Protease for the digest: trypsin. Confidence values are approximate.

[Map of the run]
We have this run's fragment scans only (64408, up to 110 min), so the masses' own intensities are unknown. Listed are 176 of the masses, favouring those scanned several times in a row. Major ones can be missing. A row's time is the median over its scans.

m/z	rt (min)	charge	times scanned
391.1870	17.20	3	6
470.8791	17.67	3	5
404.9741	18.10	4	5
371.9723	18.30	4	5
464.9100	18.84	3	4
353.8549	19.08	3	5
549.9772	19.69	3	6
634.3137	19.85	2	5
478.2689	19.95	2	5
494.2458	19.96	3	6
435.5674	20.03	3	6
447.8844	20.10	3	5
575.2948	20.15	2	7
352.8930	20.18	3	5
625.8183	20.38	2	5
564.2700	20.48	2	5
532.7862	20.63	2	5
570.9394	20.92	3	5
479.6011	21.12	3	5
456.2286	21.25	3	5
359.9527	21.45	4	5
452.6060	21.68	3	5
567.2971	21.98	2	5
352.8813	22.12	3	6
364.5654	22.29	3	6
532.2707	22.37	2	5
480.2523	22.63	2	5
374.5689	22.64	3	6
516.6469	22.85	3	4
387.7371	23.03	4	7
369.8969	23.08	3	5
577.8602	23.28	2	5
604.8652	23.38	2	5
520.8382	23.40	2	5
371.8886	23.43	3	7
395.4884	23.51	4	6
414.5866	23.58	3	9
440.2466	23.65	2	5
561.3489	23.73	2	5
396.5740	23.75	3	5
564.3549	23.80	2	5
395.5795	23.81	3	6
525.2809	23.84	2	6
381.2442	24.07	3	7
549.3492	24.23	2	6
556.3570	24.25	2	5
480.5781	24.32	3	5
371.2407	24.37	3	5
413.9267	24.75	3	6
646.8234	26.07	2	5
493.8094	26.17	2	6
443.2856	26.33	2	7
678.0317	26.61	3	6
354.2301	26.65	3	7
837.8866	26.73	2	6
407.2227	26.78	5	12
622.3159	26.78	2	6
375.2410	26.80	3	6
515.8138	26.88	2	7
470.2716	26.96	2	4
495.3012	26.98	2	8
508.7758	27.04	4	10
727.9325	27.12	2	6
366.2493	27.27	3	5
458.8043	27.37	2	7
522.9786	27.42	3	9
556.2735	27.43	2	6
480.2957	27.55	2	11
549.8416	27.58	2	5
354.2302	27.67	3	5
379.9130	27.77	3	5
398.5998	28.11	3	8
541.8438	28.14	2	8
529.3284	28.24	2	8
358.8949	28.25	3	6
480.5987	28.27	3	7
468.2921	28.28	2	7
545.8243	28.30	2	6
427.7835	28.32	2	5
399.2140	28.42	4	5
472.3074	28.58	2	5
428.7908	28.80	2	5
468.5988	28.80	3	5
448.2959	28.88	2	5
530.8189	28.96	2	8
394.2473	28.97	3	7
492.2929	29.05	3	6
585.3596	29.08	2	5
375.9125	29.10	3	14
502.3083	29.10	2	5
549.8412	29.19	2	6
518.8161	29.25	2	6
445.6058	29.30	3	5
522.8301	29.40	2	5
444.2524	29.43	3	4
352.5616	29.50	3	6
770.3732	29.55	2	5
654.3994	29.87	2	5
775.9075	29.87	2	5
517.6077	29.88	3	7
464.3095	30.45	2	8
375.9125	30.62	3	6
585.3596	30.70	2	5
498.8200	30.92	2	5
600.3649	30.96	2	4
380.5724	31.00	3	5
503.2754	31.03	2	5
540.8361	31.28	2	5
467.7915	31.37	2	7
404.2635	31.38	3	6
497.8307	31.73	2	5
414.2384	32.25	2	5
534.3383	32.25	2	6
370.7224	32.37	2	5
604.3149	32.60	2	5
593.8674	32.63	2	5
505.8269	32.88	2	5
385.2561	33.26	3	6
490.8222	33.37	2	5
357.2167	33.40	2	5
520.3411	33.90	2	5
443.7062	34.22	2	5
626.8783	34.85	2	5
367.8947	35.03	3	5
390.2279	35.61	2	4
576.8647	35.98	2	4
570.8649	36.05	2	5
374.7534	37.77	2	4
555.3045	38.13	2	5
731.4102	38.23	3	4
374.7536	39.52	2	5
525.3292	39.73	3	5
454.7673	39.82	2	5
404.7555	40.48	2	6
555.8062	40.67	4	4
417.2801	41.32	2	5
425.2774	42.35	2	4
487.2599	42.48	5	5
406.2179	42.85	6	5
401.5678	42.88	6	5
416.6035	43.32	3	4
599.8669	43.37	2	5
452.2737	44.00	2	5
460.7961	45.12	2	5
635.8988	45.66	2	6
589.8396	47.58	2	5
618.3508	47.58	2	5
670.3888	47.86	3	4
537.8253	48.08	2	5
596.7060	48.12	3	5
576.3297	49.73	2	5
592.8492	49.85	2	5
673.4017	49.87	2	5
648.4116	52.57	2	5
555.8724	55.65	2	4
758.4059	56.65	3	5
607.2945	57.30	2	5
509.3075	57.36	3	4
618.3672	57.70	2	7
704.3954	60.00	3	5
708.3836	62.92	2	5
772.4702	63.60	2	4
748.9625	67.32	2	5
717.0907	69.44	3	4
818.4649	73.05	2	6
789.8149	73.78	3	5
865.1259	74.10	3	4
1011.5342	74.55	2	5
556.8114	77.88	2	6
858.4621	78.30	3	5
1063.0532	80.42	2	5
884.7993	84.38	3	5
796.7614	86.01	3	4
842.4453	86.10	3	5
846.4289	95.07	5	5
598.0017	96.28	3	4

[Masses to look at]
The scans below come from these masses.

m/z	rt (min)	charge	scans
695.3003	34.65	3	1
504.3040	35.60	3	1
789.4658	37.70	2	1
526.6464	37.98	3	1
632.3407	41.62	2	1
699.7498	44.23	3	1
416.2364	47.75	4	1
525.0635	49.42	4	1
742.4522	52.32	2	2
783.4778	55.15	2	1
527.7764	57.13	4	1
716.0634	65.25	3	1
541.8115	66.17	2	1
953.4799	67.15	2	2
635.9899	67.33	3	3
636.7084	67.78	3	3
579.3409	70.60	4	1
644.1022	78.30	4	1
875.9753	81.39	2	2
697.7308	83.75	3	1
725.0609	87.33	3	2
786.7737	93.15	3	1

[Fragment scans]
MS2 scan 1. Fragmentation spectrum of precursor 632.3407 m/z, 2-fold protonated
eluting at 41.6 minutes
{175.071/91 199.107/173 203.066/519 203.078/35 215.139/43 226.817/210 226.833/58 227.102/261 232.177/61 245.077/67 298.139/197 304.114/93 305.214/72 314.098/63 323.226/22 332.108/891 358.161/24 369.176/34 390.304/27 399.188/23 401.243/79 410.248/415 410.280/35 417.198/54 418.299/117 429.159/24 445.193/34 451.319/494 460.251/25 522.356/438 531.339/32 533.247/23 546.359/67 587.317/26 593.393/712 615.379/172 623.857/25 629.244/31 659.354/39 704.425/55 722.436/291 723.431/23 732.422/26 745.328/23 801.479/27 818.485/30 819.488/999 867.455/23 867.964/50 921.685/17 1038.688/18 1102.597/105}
Candidates:
1. SDEIPEAAK[+304.2071] (confidence 99%)
Labelled peaks:
ion	m/z
y5	819.488
b3	332.108
y3	593.393
b2	203.066
y1	451.319
y2	522.356
y5^2	410.248
y4	722.436
internal-PE	227.102
internal-PEA	298.139
internal-PE-CO	199.107
a3	304.114
a2	175.071
y5-H2O^2	401.243
whole tag	305.214
internal-DE	245.077
b3-H2O	314.098
y4-H2O	704.425
a4	417.198
internal-PEAA	369.176
b4	445.193
y5-H2O	801.479
internal-DEI	358.161

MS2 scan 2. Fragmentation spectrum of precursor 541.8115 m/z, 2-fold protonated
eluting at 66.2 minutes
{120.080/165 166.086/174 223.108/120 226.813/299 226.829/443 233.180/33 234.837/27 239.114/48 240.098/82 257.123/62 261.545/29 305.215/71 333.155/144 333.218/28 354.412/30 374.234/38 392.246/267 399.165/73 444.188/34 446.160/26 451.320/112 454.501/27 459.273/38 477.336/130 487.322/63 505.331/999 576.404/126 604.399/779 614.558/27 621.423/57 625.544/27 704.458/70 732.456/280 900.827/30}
Candidates:
1. [+304.2071]-SLVQQGF (confidence 98%)
Labelled peaks:
ion	m/z
b2	505.331
b3	604.399
b4	732.456
b1	392.246
y1	166.086
Imm-F	120.080
y3-H2O	333.155
a2	477.336
a3	576.404
y2	223.108
whole tag	305.215
a4	704.458
b2-H2O	487.322
internal-QQ	257.123

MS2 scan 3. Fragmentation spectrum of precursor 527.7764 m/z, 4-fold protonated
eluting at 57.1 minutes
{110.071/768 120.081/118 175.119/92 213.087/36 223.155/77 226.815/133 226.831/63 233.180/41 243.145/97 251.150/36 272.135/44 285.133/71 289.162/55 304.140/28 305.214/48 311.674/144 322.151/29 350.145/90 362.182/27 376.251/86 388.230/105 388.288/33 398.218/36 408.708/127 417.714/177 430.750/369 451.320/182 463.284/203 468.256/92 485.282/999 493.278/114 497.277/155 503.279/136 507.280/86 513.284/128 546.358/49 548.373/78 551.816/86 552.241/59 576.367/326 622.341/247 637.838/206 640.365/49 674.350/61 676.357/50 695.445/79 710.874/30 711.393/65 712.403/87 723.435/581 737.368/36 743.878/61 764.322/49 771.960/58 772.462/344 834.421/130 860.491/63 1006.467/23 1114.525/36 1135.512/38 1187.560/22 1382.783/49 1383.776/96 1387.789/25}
Candidates:
1. [+304.2071]-ASIFHIEGDPDHPVNR (confidence 99%)
Labelled peaks:
ion	m/z
y4	485.282
Imm-H	110.071
b4	723.435
b5^2	430.750
b3	576.367
y5	622.341
b9^2	637.838
b2	463.284
y7^2	417.714
y5^2	311.674
y7	834.421
y7-H2O^2	408.708
Imm-F	120.081
y3	388.230
y4^2	243.145
y1	175.119
y4-NH3	468.256
internal-PDH	350.145
b7^2	551.816
b1	376.251
a4	695.445
a3	548.373
internal-HI-CO	223.155
internal-FH	285.133
b5	860.491
b11^2	743.878
y2	289.162
whole tag	305.214
y2-NH3	272.135
y10	1135.512
internal-DP	213.087
internal-HI	251.150
internal-IFH	398.218
y6	737.368
y9	1006.467

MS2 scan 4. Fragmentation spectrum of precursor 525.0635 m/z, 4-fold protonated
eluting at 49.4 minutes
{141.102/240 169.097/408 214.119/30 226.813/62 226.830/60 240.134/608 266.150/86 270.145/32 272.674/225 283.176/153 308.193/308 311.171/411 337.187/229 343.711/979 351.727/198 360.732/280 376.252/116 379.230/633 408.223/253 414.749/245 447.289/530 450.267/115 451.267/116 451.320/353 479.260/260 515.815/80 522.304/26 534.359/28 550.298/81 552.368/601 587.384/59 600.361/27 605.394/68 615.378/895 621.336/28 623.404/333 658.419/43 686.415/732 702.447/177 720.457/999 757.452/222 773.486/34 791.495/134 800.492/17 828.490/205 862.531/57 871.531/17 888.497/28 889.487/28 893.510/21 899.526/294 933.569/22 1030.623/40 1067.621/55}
Candidates:
1. [+304.2071]-AAPAAAAAPAPAAAPATK[+304.2071] (confidence 99%)
Labelled peaks:
ion	m/z
y4	720.457
b4	615.378
b5	686.415
internal-APA	240.134
y2	552.368
b2	447.289
internal-APAA	311.171
internal-AP	169.097
y1	451.320
y3	623.404
b8	899.526
y4^2	360.732
internal-PAPAAA	479.260
internal-PAPAA	408.223
internal-AP-CO	141.102
internal-APAP	337.187
b6	757.452
b7	828.490
y4-H2O^2	351.727
y4-H2O	702.447
y5	791.495
b1	376.252
internal-PAP	266.150
y8^2	515.815
y3-H2O	605.394
a4	587.384
y6	862.531
b10	1067.621
a5	658.419
y8	1030.623
y5-H2O	773.486
internal-PAT	270.145
internal-AAA	214.119
y2-H2O	534.359
y7	933.569
a8	871.531
a7	800.492

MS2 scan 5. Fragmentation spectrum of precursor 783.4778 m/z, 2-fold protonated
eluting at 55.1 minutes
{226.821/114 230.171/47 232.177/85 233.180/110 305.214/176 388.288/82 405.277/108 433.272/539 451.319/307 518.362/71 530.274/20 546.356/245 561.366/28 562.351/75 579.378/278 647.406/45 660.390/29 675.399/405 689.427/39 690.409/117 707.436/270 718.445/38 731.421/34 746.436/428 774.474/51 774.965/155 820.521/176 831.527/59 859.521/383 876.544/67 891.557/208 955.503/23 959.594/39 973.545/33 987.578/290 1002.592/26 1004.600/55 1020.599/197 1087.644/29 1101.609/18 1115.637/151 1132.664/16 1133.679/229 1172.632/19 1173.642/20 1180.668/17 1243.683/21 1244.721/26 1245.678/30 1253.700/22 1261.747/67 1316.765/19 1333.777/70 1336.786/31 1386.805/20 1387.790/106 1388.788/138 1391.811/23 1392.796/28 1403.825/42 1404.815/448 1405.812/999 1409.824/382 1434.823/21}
Candidates:
1. [+304.2071]-QIEALQQK[+304.2071] (confidence 99%)
Labelled peaks:
ion	m/z
b1	433.272
b4	746.436
b3	675.399
b5	859.521
y1	451.319
b6	987.578
y2	579.378
y3	707.436
b2	546.356
y7	1133.679
y5	891.557
y6	1020.599
whole tag	305.214
y4	820.521
precursor-NH3^2	774.965
b7	1115.637
y3-NH3	690.409
a1	405.277
y2-NH3	562.351
a2	518.362
a5	831.527
precursor-H2O^2	774.474
a3	647.406
y3-H2O	689.427
a4	718.445
a7	1087.644
y2-H2O	561.366
y6-H2O	1002.592

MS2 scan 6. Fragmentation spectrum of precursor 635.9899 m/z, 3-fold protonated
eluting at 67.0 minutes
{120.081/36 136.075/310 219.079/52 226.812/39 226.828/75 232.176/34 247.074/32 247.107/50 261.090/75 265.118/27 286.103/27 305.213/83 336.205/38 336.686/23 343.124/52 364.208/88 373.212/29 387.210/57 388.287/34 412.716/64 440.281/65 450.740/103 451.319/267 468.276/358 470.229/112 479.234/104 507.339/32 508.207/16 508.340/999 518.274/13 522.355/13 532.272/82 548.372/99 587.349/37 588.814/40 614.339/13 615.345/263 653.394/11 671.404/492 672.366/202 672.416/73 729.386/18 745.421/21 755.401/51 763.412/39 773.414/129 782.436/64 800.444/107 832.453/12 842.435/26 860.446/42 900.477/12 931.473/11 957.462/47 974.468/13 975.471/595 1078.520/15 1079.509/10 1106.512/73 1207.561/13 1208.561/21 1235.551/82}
Candidates:
1. [+304.2071]-YFGTSDMEYGK[+304.2071] (confidence 99%)
Labelled peaks:
ion	m/z
y2	508.340
b6	975.471
y3	671.404
b1	468.276
Imm-Y	136.075
y1	451.319
b2	615.345
b3	672.366
b4	773.414
y4	800.444
whole tag	305.213
b8	1235.551
internal-ME	261.090
b7	1106.512
a1	440.281
y4-H2O	782.436
internal-DM-CO	219.079
b4-H2O	755.401
b6-H2O	957.462
b5	860.446
y3^2	336.205
a2	587.349
Imm-F	120.081
internal-DM	247.074
b5-H2O	842.435
a4	745.421
a7	1078.520
a8	1207.561
a5	832.453
y3-H2O	653.394

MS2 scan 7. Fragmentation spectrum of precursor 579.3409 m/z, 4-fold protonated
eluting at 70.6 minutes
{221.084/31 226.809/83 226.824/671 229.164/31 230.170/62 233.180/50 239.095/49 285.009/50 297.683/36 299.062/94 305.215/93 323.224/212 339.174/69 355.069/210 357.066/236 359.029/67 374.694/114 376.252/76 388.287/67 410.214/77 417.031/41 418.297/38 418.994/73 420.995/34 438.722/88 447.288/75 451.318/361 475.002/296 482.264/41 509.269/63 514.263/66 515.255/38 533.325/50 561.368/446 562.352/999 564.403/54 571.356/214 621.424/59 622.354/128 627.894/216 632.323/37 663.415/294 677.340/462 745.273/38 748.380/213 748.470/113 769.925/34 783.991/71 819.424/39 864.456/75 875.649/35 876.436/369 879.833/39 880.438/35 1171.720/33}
Candidates: unidentified

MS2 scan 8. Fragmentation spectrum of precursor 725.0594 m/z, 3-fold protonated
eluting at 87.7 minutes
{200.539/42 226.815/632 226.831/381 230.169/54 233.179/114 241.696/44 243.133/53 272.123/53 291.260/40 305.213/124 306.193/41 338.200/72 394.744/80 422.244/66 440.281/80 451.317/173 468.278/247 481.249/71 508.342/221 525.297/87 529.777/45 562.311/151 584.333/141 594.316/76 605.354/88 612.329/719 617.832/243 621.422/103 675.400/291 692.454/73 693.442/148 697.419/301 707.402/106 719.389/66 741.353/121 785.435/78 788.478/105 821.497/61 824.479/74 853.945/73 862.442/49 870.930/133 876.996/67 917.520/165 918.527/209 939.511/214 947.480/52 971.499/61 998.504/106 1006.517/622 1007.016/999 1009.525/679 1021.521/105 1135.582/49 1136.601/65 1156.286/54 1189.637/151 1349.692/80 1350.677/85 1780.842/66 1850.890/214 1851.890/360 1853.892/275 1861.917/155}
Candidates:
1. [+304.2071]-YGSLVDVYEEAIGK[+304.2071] with a sodium ion in place of a proton (+21.982 Da); the site is not settled (confidence 90%)
Labelled peaks:
ion	m/z
b3	612.329
b1	468.278
y8^2	617.832
y2	508.342
b6	939.511
y1	451.317
a3	584.333
whole tag	305.213
b4-H2O	707.402
y3	621.422
b2	525.297
y9	1349.692
a1	440.281
b3-H2O	594.316
b5	824.479
y4	692.454
y5^2	422.244
precursor-NH3^3	719.389
y7	1135.582

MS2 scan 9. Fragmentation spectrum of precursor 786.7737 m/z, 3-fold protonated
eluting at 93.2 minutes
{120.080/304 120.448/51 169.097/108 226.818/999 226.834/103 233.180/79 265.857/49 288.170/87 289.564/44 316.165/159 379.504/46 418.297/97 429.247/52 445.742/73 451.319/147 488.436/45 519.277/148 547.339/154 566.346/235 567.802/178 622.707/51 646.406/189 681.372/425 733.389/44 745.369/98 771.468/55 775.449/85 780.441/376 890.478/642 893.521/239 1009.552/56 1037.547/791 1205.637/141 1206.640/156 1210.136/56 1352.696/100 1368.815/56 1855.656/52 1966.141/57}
Candidates:
1. [+304.2071]-IEVEDFPAFILVDDK[+304.2071] (confidence 99%)
Labelled peaks:
ion	m/z
b6	1037.547
b5	890.478
y3	681.372
y4	780.441
Imm-F	120.080
y5	893.521
y2	566.346
b3	646.406
internal-FPA	316.165
b8 isotope	1206.640
b2	547.339
y1	451.319
b8	1205.637
internal-PA	169.097
b9	1352.696
b1	418.297
b4	775.449
a6	1009.552
internal-PAFI	429.247

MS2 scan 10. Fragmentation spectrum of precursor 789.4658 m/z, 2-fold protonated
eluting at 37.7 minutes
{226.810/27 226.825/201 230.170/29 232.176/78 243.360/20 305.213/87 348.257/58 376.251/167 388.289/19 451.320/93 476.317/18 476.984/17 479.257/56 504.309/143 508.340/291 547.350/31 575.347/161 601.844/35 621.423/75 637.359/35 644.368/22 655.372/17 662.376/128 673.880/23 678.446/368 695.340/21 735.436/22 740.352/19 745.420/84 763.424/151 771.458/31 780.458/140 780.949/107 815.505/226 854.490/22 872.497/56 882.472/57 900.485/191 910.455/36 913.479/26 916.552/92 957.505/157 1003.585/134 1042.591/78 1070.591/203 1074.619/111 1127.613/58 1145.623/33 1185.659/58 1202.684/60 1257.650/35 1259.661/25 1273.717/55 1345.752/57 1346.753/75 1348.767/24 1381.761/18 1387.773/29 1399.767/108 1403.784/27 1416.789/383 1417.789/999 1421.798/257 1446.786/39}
Candidates:
1. [+304.2071]-AQASTHGIGK[+304.2071] (confidence 99%)
Labelled peaks:
ion	m/z
y4	678.446
y2	508.340
y5	815.505
b8	1070.591
b6	900.485
b1	376.251
b3	575.347
b7	957.505
b5	763.424
b2	504.309
precursor-H2O^2	780.458
y7	1003.585
b4	662.376
y8	1074.619
precursor-NH3^2	780.949
y1	451.320
y6	916.552
whole tag	305.213
b5-H2O	745.420
a8	1042.591
y3	621.423
y9	1202.684
a1	348.257
y9-NH3	1185.659
b9	1127.613
b6-H2O	882.472
b7^2	479.257
y9^2	601.844
a3	547.350
a5	735.436
b4-H2O	644.368
a2	476.317

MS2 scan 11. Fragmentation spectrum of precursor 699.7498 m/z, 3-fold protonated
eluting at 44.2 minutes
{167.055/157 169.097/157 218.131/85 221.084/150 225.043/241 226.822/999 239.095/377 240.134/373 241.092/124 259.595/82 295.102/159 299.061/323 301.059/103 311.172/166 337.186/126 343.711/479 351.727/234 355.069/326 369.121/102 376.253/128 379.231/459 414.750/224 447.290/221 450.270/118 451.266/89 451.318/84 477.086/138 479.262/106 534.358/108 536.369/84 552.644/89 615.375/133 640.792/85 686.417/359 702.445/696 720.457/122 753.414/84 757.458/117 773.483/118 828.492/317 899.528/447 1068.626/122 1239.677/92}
The same neutral mass as scan 4, at another charge, but 5 min earlier. Shared peaks include scan 4's b2, b4, b5, b6, b7, b8, y1 and y4.
Candidates:
1. [+304.2071]-AAPAAAAAPAPAAAPATK[+304.2071] (confidence 99%)
Labelled peaks:
ion	m/z
y4-H2O	702.445
b8	899.528
internal-APA	240.134
b5	686.417
b7	828.492
y4-H2O^2	351.727
b2	447.290
internal-APAA	311.172
b4	615.375
b1	376.253
internal-APAP	337.186
y4	720.457
y5-H2O	773.483
b6	757.458
y2-H2O	534.358
internal-PAPAAA	479.262
y1	451.318

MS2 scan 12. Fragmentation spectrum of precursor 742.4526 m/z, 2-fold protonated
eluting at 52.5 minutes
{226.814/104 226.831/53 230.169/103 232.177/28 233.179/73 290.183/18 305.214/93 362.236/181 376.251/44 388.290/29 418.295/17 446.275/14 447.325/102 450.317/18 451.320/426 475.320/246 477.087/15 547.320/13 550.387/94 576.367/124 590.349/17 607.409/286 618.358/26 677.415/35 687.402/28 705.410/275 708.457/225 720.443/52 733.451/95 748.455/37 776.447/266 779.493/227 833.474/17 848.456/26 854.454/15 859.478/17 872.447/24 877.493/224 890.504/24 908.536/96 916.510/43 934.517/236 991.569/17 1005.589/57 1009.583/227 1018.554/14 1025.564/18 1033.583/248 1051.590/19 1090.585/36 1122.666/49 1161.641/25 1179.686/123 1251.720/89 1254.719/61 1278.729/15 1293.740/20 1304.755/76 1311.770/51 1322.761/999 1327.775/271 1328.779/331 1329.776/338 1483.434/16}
Candidates:
1. [+304.2071]-GITEATGVK[+304.2071] (confidence 99%)
Labelled peaks:
ion	m/z
y1	451.320
y3	607.409
b4	705.410
b5	776.447
b8	1033.583
b2	475.320
b7	934.517
y5	779.493
y7	1009.583
y4	708.457
b6	877.493
b1	362.236
b3	576.367
a2	447.325
y6	908.536
precursor-H2O^2	733.451
y2	550.387
whole tag	305.214
a8	1005.589
y8	1122.666
b7-H2O	916.510
a5	748.455
a4	677.415
b4-H2O	687.402
b6-H2O	859.478
y7-H2O	991.569

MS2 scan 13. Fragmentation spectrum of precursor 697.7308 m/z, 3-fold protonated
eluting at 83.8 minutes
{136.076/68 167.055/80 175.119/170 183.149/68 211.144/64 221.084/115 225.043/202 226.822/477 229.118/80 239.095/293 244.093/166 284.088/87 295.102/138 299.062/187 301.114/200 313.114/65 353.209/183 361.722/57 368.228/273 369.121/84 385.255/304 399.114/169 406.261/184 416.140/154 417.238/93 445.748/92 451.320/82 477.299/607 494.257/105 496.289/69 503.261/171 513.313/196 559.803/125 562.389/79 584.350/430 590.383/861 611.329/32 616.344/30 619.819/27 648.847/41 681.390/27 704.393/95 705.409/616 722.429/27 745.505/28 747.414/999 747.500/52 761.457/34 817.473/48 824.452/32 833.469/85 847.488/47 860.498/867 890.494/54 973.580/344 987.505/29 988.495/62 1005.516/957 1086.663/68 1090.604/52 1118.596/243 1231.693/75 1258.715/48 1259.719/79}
Candidates:
1. [+304.2071]-TALDQGDLLLYAQPIR (confidence 99%)
Labelled peaks:
ion	m/z
y6	747.414
b7	1005.516
y7	860.498
b3	590.383
b4	705.409
b2	477.299
y5	584.350
y8	973.580
y3	385.255
y3-NH3	368.228
b8	1118.596
internal-DQG	301.114
y4	513.313
b1	406.261
y1	175.119
internal-DQ	244.093
internal-DQGD	416.140
b5	833.469
internal-LD	229.118
a3	562.389
b9	1231.693
y4-NH3	496.289
internal-PI-CO	183.149
y9	1086.663
Imm-Y	136.076
internal-PI	211.144
b7-NH3	988.495
b6	890.494
a8	1090.604
y11	1258.715
b7-H2O	987.505

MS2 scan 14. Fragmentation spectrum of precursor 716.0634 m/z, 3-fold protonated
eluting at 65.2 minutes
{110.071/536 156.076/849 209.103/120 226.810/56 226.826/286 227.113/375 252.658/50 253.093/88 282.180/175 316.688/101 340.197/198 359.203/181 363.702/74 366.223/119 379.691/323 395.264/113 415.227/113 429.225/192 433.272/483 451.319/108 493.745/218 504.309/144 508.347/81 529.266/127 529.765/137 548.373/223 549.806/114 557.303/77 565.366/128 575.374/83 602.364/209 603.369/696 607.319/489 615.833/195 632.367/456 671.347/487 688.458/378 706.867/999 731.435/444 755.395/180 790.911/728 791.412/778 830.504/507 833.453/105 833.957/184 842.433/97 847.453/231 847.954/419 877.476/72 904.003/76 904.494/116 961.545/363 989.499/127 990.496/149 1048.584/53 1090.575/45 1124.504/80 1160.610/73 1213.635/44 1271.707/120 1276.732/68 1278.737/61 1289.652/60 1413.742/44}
Candidates:
1. [+304.2071]-QAQVVMHDQAPALIIAH (confidence 99%)
Labelled peaks:
ion	m/z
b10^2	706.867
y1	156.076
b12^2 isotope	791.412
b12^2	790.911
Imm-H	110.071
b5	830.504
b8^2	607.319
b9^2	671.347
b1	433.272
b3	632.367
b4	731.435
b13^2 isotope	847.954
y2	227.113
b6	961.545
b13^2	847.453
y3	340.197
b11^2	755.395
internal-PAL	282.180
b2	504.309
y2-H2O	209.103
b7^2	549.806
internal-PALI	395.264
internal-HD	253.093
internal-PALII	508.347
b14^2	904.003
y10	1048.584
b8	1213.635

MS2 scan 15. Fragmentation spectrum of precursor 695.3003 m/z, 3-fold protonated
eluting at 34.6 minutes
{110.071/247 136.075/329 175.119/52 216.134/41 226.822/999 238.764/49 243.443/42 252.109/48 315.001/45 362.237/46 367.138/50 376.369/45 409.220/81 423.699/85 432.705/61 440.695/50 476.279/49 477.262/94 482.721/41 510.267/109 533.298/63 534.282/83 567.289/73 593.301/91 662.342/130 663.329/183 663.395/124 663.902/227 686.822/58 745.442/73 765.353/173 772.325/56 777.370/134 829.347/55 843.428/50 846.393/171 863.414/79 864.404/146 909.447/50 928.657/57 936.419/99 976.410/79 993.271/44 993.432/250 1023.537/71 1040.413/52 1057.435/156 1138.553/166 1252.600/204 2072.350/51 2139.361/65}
Candidates:
1. [+304.2071]-GN[+0.9840]GENSYGGNGDM[+15.9949]TYAR (confidence 75%)
2. [+304.2071]-GNGEN[+0.9840]SYGGNGDM[+15.9949]TYAR (confidence 20%)
Labelled peaks, assuming the first:
ion	m/z
Imm-Y	136.075
y10-CH4SO	993.432
b4	663.329
y7-CH4SO	765.353
b6-H2O	846.393
y10	1057.435
b6	864.404
b5	777.370
y4	510.267
y9-CH4SO	936.419
b2	477.262
y5-CH4SO	593.301
b3	534.282
y3	409.220
y6	772.325
y7	829.347
y10-NH3	1040.413
y1	175.119
b1	362.237

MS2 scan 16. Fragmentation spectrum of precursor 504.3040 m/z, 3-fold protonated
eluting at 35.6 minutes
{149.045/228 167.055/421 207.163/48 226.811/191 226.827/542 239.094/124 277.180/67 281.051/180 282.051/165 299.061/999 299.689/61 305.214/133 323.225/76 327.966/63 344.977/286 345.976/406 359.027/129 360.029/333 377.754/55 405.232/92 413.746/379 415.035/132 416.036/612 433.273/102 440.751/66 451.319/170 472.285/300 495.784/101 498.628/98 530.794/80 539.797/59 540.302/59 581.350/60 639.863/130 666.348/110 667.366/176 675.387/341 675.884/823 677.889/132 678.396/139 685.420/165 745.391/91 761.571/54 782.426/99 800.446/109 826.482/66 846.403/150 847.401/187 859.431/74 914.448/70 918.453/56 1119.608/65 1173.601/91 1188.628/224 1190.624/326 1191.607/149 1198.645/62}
Candidates:
1. [+304.2071]-RHIDAYK[+304.2071] (confidence 90%)
Labelled peaks:
ion	m/z
b4^2	413.746
y1	451.319
y3	685.420
whole tag	305.214
y4	800.446
precursor-NH3^3	498.628
b4-NH3^2	405.232
b6^2	530.794
b5-NH3^2	440.751
b4	826.482
b2^2	299.689
b2-NH3	581.350

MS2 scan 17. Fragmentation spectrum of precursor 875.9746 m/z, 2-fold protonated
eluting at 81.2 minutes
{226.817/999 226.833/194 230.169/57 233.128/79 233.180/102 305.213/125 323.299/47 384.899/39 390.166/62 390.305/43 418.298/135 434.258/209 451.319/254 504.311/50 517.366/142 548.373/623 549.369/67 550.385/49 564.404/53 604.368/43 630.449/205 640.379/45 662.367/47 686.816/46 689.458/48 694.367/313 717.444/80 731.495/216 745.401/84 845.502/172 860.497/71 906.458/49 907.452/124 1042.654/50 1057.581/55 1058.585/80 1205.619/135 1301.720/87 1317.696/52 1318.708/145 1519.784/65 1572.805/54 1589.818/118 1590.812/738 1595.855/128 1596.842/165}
Candidates:
1. [+304.2071]-EIGLQPDFLVC[+57.0215]R (confidence 90%)
Labelled peaks:
ion	m/z
y5	694.367
b1	434.258
b5	845.502
whole tag	305.213
b4	717.444
b7	1057.581
y11	1317.696
y7	906.458
b3	604.368

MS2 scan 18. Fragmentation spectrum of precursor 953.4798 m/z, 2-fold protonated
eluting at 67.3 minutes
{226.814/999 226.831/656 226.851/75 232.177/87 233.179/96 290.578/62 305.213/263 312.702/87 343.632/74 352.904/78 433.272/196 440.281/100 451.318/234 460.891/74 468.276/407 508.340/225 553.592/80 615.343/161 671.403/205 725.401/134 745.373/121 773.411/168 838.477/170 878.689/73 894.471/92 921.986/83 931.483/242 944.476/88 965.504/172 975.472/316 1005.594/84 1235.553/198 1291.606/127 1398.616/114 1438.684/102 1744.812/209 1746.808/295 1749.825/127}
The same neutral mass as scan 6, at another charge and at about the same time. Shared peaks include scan 6's b1, b2, b4, b6, b8, y1, y2 and y3.
Candidates:
1. [+304.2071]-YFGTSDMEYGK[+304.2071] (confidence 99%)
Labelled peaks:
ion	m/z
b1	468.276
b6	975.472
whole tag	305.213
y5	931.483
y1	451.318
y2	508.340
y3	671.403
b8	1235.553
b4	773.411
b2	615.343
y9	1291.606
b9	1398.616
y10	1438.684
a1	440.281
precursor-H2O^2	944.476

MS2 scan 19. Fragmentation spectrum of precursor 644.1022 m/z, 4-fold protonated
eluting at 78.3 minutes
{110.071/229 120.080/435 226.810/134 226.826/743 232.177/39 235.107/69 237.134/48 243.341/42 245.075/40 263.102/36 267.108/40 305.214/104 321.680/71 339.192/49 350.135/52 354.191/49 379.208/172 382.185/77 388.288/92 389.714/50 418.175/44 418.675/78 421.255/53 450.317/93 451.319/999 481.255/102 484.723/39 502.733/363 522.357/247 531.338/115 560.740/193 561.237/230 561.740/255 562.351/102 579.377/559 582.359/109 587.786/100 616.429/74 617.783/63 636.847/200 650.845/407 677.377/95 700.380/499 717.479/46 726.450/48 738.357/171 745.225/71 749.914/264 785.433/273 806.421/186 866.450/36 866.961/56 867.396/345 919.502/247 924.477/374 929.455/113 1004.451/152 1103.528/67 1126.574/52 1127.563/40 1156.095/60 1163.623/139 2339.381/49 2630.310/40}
Candidates:
1. K[+304.2071]EDELPFHVVAYDFGAK[+304.2071] (confidence 75%)
2. [+304.2071]-KEDELPFHVVAYDFGAK[+304.2071] (confidence 25%)
Labelled peaks, assuming the first:
ion	m/z
y1	451.319
y3	579.377
b9^2	700.380
Imm-F	120.080
b8^2	650.845
b13^2	924.477
b11^2	785.433
b10^2	749.914
b5	919.502
y2	522.357
Imm-H	110.071
b4	806.421
b7	1163.623
whole tag	305.214
internal-PFHV	481.255
b2	562.351
b3	677.377
internal-PFH	382.185
internal-AY	235.107
b12^2	866.961
internal-AYD	350.135
b3^2	339.192
internal-HV	237.134
y4	726.450
internal-ED	245.075
internal-DF	263.102

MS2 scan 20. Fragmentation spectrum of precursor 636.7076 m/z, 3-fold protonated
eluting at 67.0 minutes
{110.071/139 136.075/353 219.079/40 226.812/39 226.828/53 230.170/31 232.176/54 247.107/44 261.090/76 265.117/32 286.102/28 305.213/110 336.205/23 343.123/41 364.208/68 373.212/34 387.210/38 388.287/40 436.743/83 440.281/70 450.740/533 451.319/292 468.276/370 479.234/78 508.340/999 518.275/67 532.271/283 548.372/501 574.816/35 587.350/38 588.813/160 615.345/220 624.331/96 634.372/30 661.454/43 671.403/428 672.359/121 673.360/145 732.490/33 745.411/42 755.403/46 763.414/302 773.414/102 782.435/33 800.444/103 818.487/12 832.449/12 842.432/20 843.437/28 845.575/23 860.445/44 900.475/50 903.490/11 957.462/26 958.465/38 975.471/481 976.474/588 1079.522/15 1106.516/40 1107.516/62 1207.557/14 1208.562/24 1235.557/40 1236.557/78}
Candidates:
1. [+304.2071]-EISEHYLAIPK[+304.2071] (confidence 99%)
Labelled peaks:
ion	m/z
b5^2	450.740
y2	548.372
Imm-Y	136.075
b4	763.414
y1	451.319
b6^2	532.271
b7^2	588.813
Imm-H	110.071
whole tag	305.213
b8^2	624.331
b5	900.475
y3	661.454
b4-H2O	745.411
y4	732.490
b3	634.372
y5	845.575
Looks chimeric with: [+304.2071]-YFGTSDMEYGK[+304.2071] (3+), giving y2 508.340, b2 615.345, y3 671.403, b4 773.414, y4 800.444, b5 860.445, b6 975.471, b7 1106.516, b8 1235.557

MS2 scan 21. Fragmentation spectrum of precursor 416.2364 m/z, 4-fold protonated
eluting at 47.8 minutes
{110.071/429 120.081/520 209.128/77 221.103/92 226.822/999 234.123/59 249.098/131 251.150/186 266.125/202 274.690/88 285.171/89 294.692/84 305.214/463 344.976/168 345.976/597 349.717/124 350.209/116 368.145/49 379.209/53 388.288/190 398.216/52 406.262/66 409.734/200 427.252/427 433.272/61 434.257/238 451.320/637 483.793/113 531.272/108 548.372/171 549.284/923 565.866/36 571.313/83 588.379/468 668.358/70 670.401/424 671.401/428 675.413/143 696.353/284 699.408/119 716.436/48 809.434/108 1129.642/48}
Candidates:
1. [+304.2071]-EDFLHQHK[+304.2071] (confidence 99%)
Labelled peaks:
ion	m/z
b2	549.284
y1	451.320
Imm-F	120.081
y2	588.379
whole tag	305.214
Imm-H	110.071
y4^2	427.252
b3	696.353
b1	434.257
internal-HQ	266.125
internal-LH	251.150
y3-NH3	699.408
y3-NH3^2	350.209
y5^2	483.793
b2-H2O	531.272
b4	809.434
y4^3	285.171
y2^2	294.692
a3	668.358
a1	406.262
internal-LHQ	379.209
internal-FLH	398.216
y3	716.436

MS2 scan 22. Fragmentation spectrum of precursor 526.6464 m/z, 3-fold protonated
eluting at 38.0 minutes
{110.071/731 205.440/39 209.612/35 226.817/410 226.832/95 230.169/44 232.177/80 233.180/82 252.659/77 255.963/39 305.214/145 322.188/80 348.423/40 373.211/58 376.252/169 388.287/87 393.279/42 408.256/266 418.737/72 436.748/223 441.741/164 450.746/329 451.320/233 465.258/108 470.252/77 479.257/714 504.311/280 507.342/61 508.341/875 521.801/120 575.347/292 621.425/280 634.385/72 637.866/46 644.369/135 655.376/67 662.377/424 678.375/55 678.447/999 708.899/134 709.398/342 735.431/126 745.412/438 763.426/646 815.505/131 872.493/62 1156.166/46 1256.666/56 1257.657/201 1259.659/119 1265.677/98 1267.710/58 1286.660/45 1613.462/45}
The same neutral mass as scan 10, at another charge and at about the same time. The peaks in common include scan 10's b4, b5, b7^2, y1, y2, y3, y4 and y5.
Candidates:
1. [+304.2071]-AQASTHGIGK[+304.2071] (confidence 99%)
Labelled peaks:
ion	m/z
y4	678.447
y2	508.341
Imm-H	110.071
b7^2	479.257
b5	763.426
b5-H2O	745.412
b4	662.377
b6^2	450.746
b3	575.347
b2	504.311
y3	621.425
y5^2	408.256
y1	451.320
b1	376.252
b6-H2O^2	441.741
whole tag	305.214
b4-H2O	644.369
y5	815.505
a5	735.431
b7-H2O^2	470.252
a4	634.385

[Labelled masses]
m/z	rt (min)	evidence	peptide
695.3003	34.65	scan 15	[+304.2071]-GN[+0.9840]GENSYGGNGDM[+15.9949]TYAR (site uncertain)
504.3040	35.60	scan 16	[+304.2071]-RHIDAYK[+304.2071]
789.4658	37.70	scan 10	[+304.2071]-AQASTHGIGK[+304.2071]
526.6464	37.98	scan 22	[+304.2071]-AQASTHGIGK[+304.2071]
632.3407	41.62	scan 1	SDEIPEAAK[+304.2071]
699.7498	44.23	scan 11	[+304.2071]-AAPAAAAAPAPAAAPATK[+304.2071]
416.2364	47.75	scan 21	[+304.2071]-EDFLHQHK[+304.2071]
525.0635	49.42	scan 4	[+304.2071]-AAPAAAAAPAPAAAPATK[+304.2071]
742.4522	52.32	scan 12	[+304.2071]-GITEATGVK[+304.2071]
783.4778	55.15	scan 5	[+304.2071]-QIEALQQK[+304.2071]
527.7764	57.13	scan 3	[+304.2071]-ASIFHIEGDPDHPVNR
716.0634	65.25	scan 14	[+304.2071]-QAQVVMHDQAPALIIAH
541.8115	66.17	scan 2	[+304.2071]-SLVQQGF
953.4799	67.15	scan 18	[+304.2071]-YFGTSDMEYGK[+304.2071]
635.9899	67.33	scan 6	[+304.2071]-YFGTSDMEYGK[+304.2071]
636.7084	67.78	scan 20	[+304.2071]-EISEHYLAIPK[+304.2071]
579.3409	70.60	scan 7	no label
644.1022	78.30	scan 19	K[+304.2071]EDELPFHVVAYDFGAK[+304.2071] (site uncertain)
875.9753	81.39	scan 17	[+304.2071]-EIGLQPDFLVC[+57.0215]R
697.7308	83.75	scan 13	[+304.2071]-TALDQGDLLLYAQPIR
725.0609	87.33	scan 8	[+304.2071]-YGSLVDVYEEAIGK[+304.2071] with a sodium ion in place of a proton (+21.982 Da); the site is not settled
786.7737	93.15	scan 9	[+304.2071]-IEVEDFPAFILVDDK[+304.2071]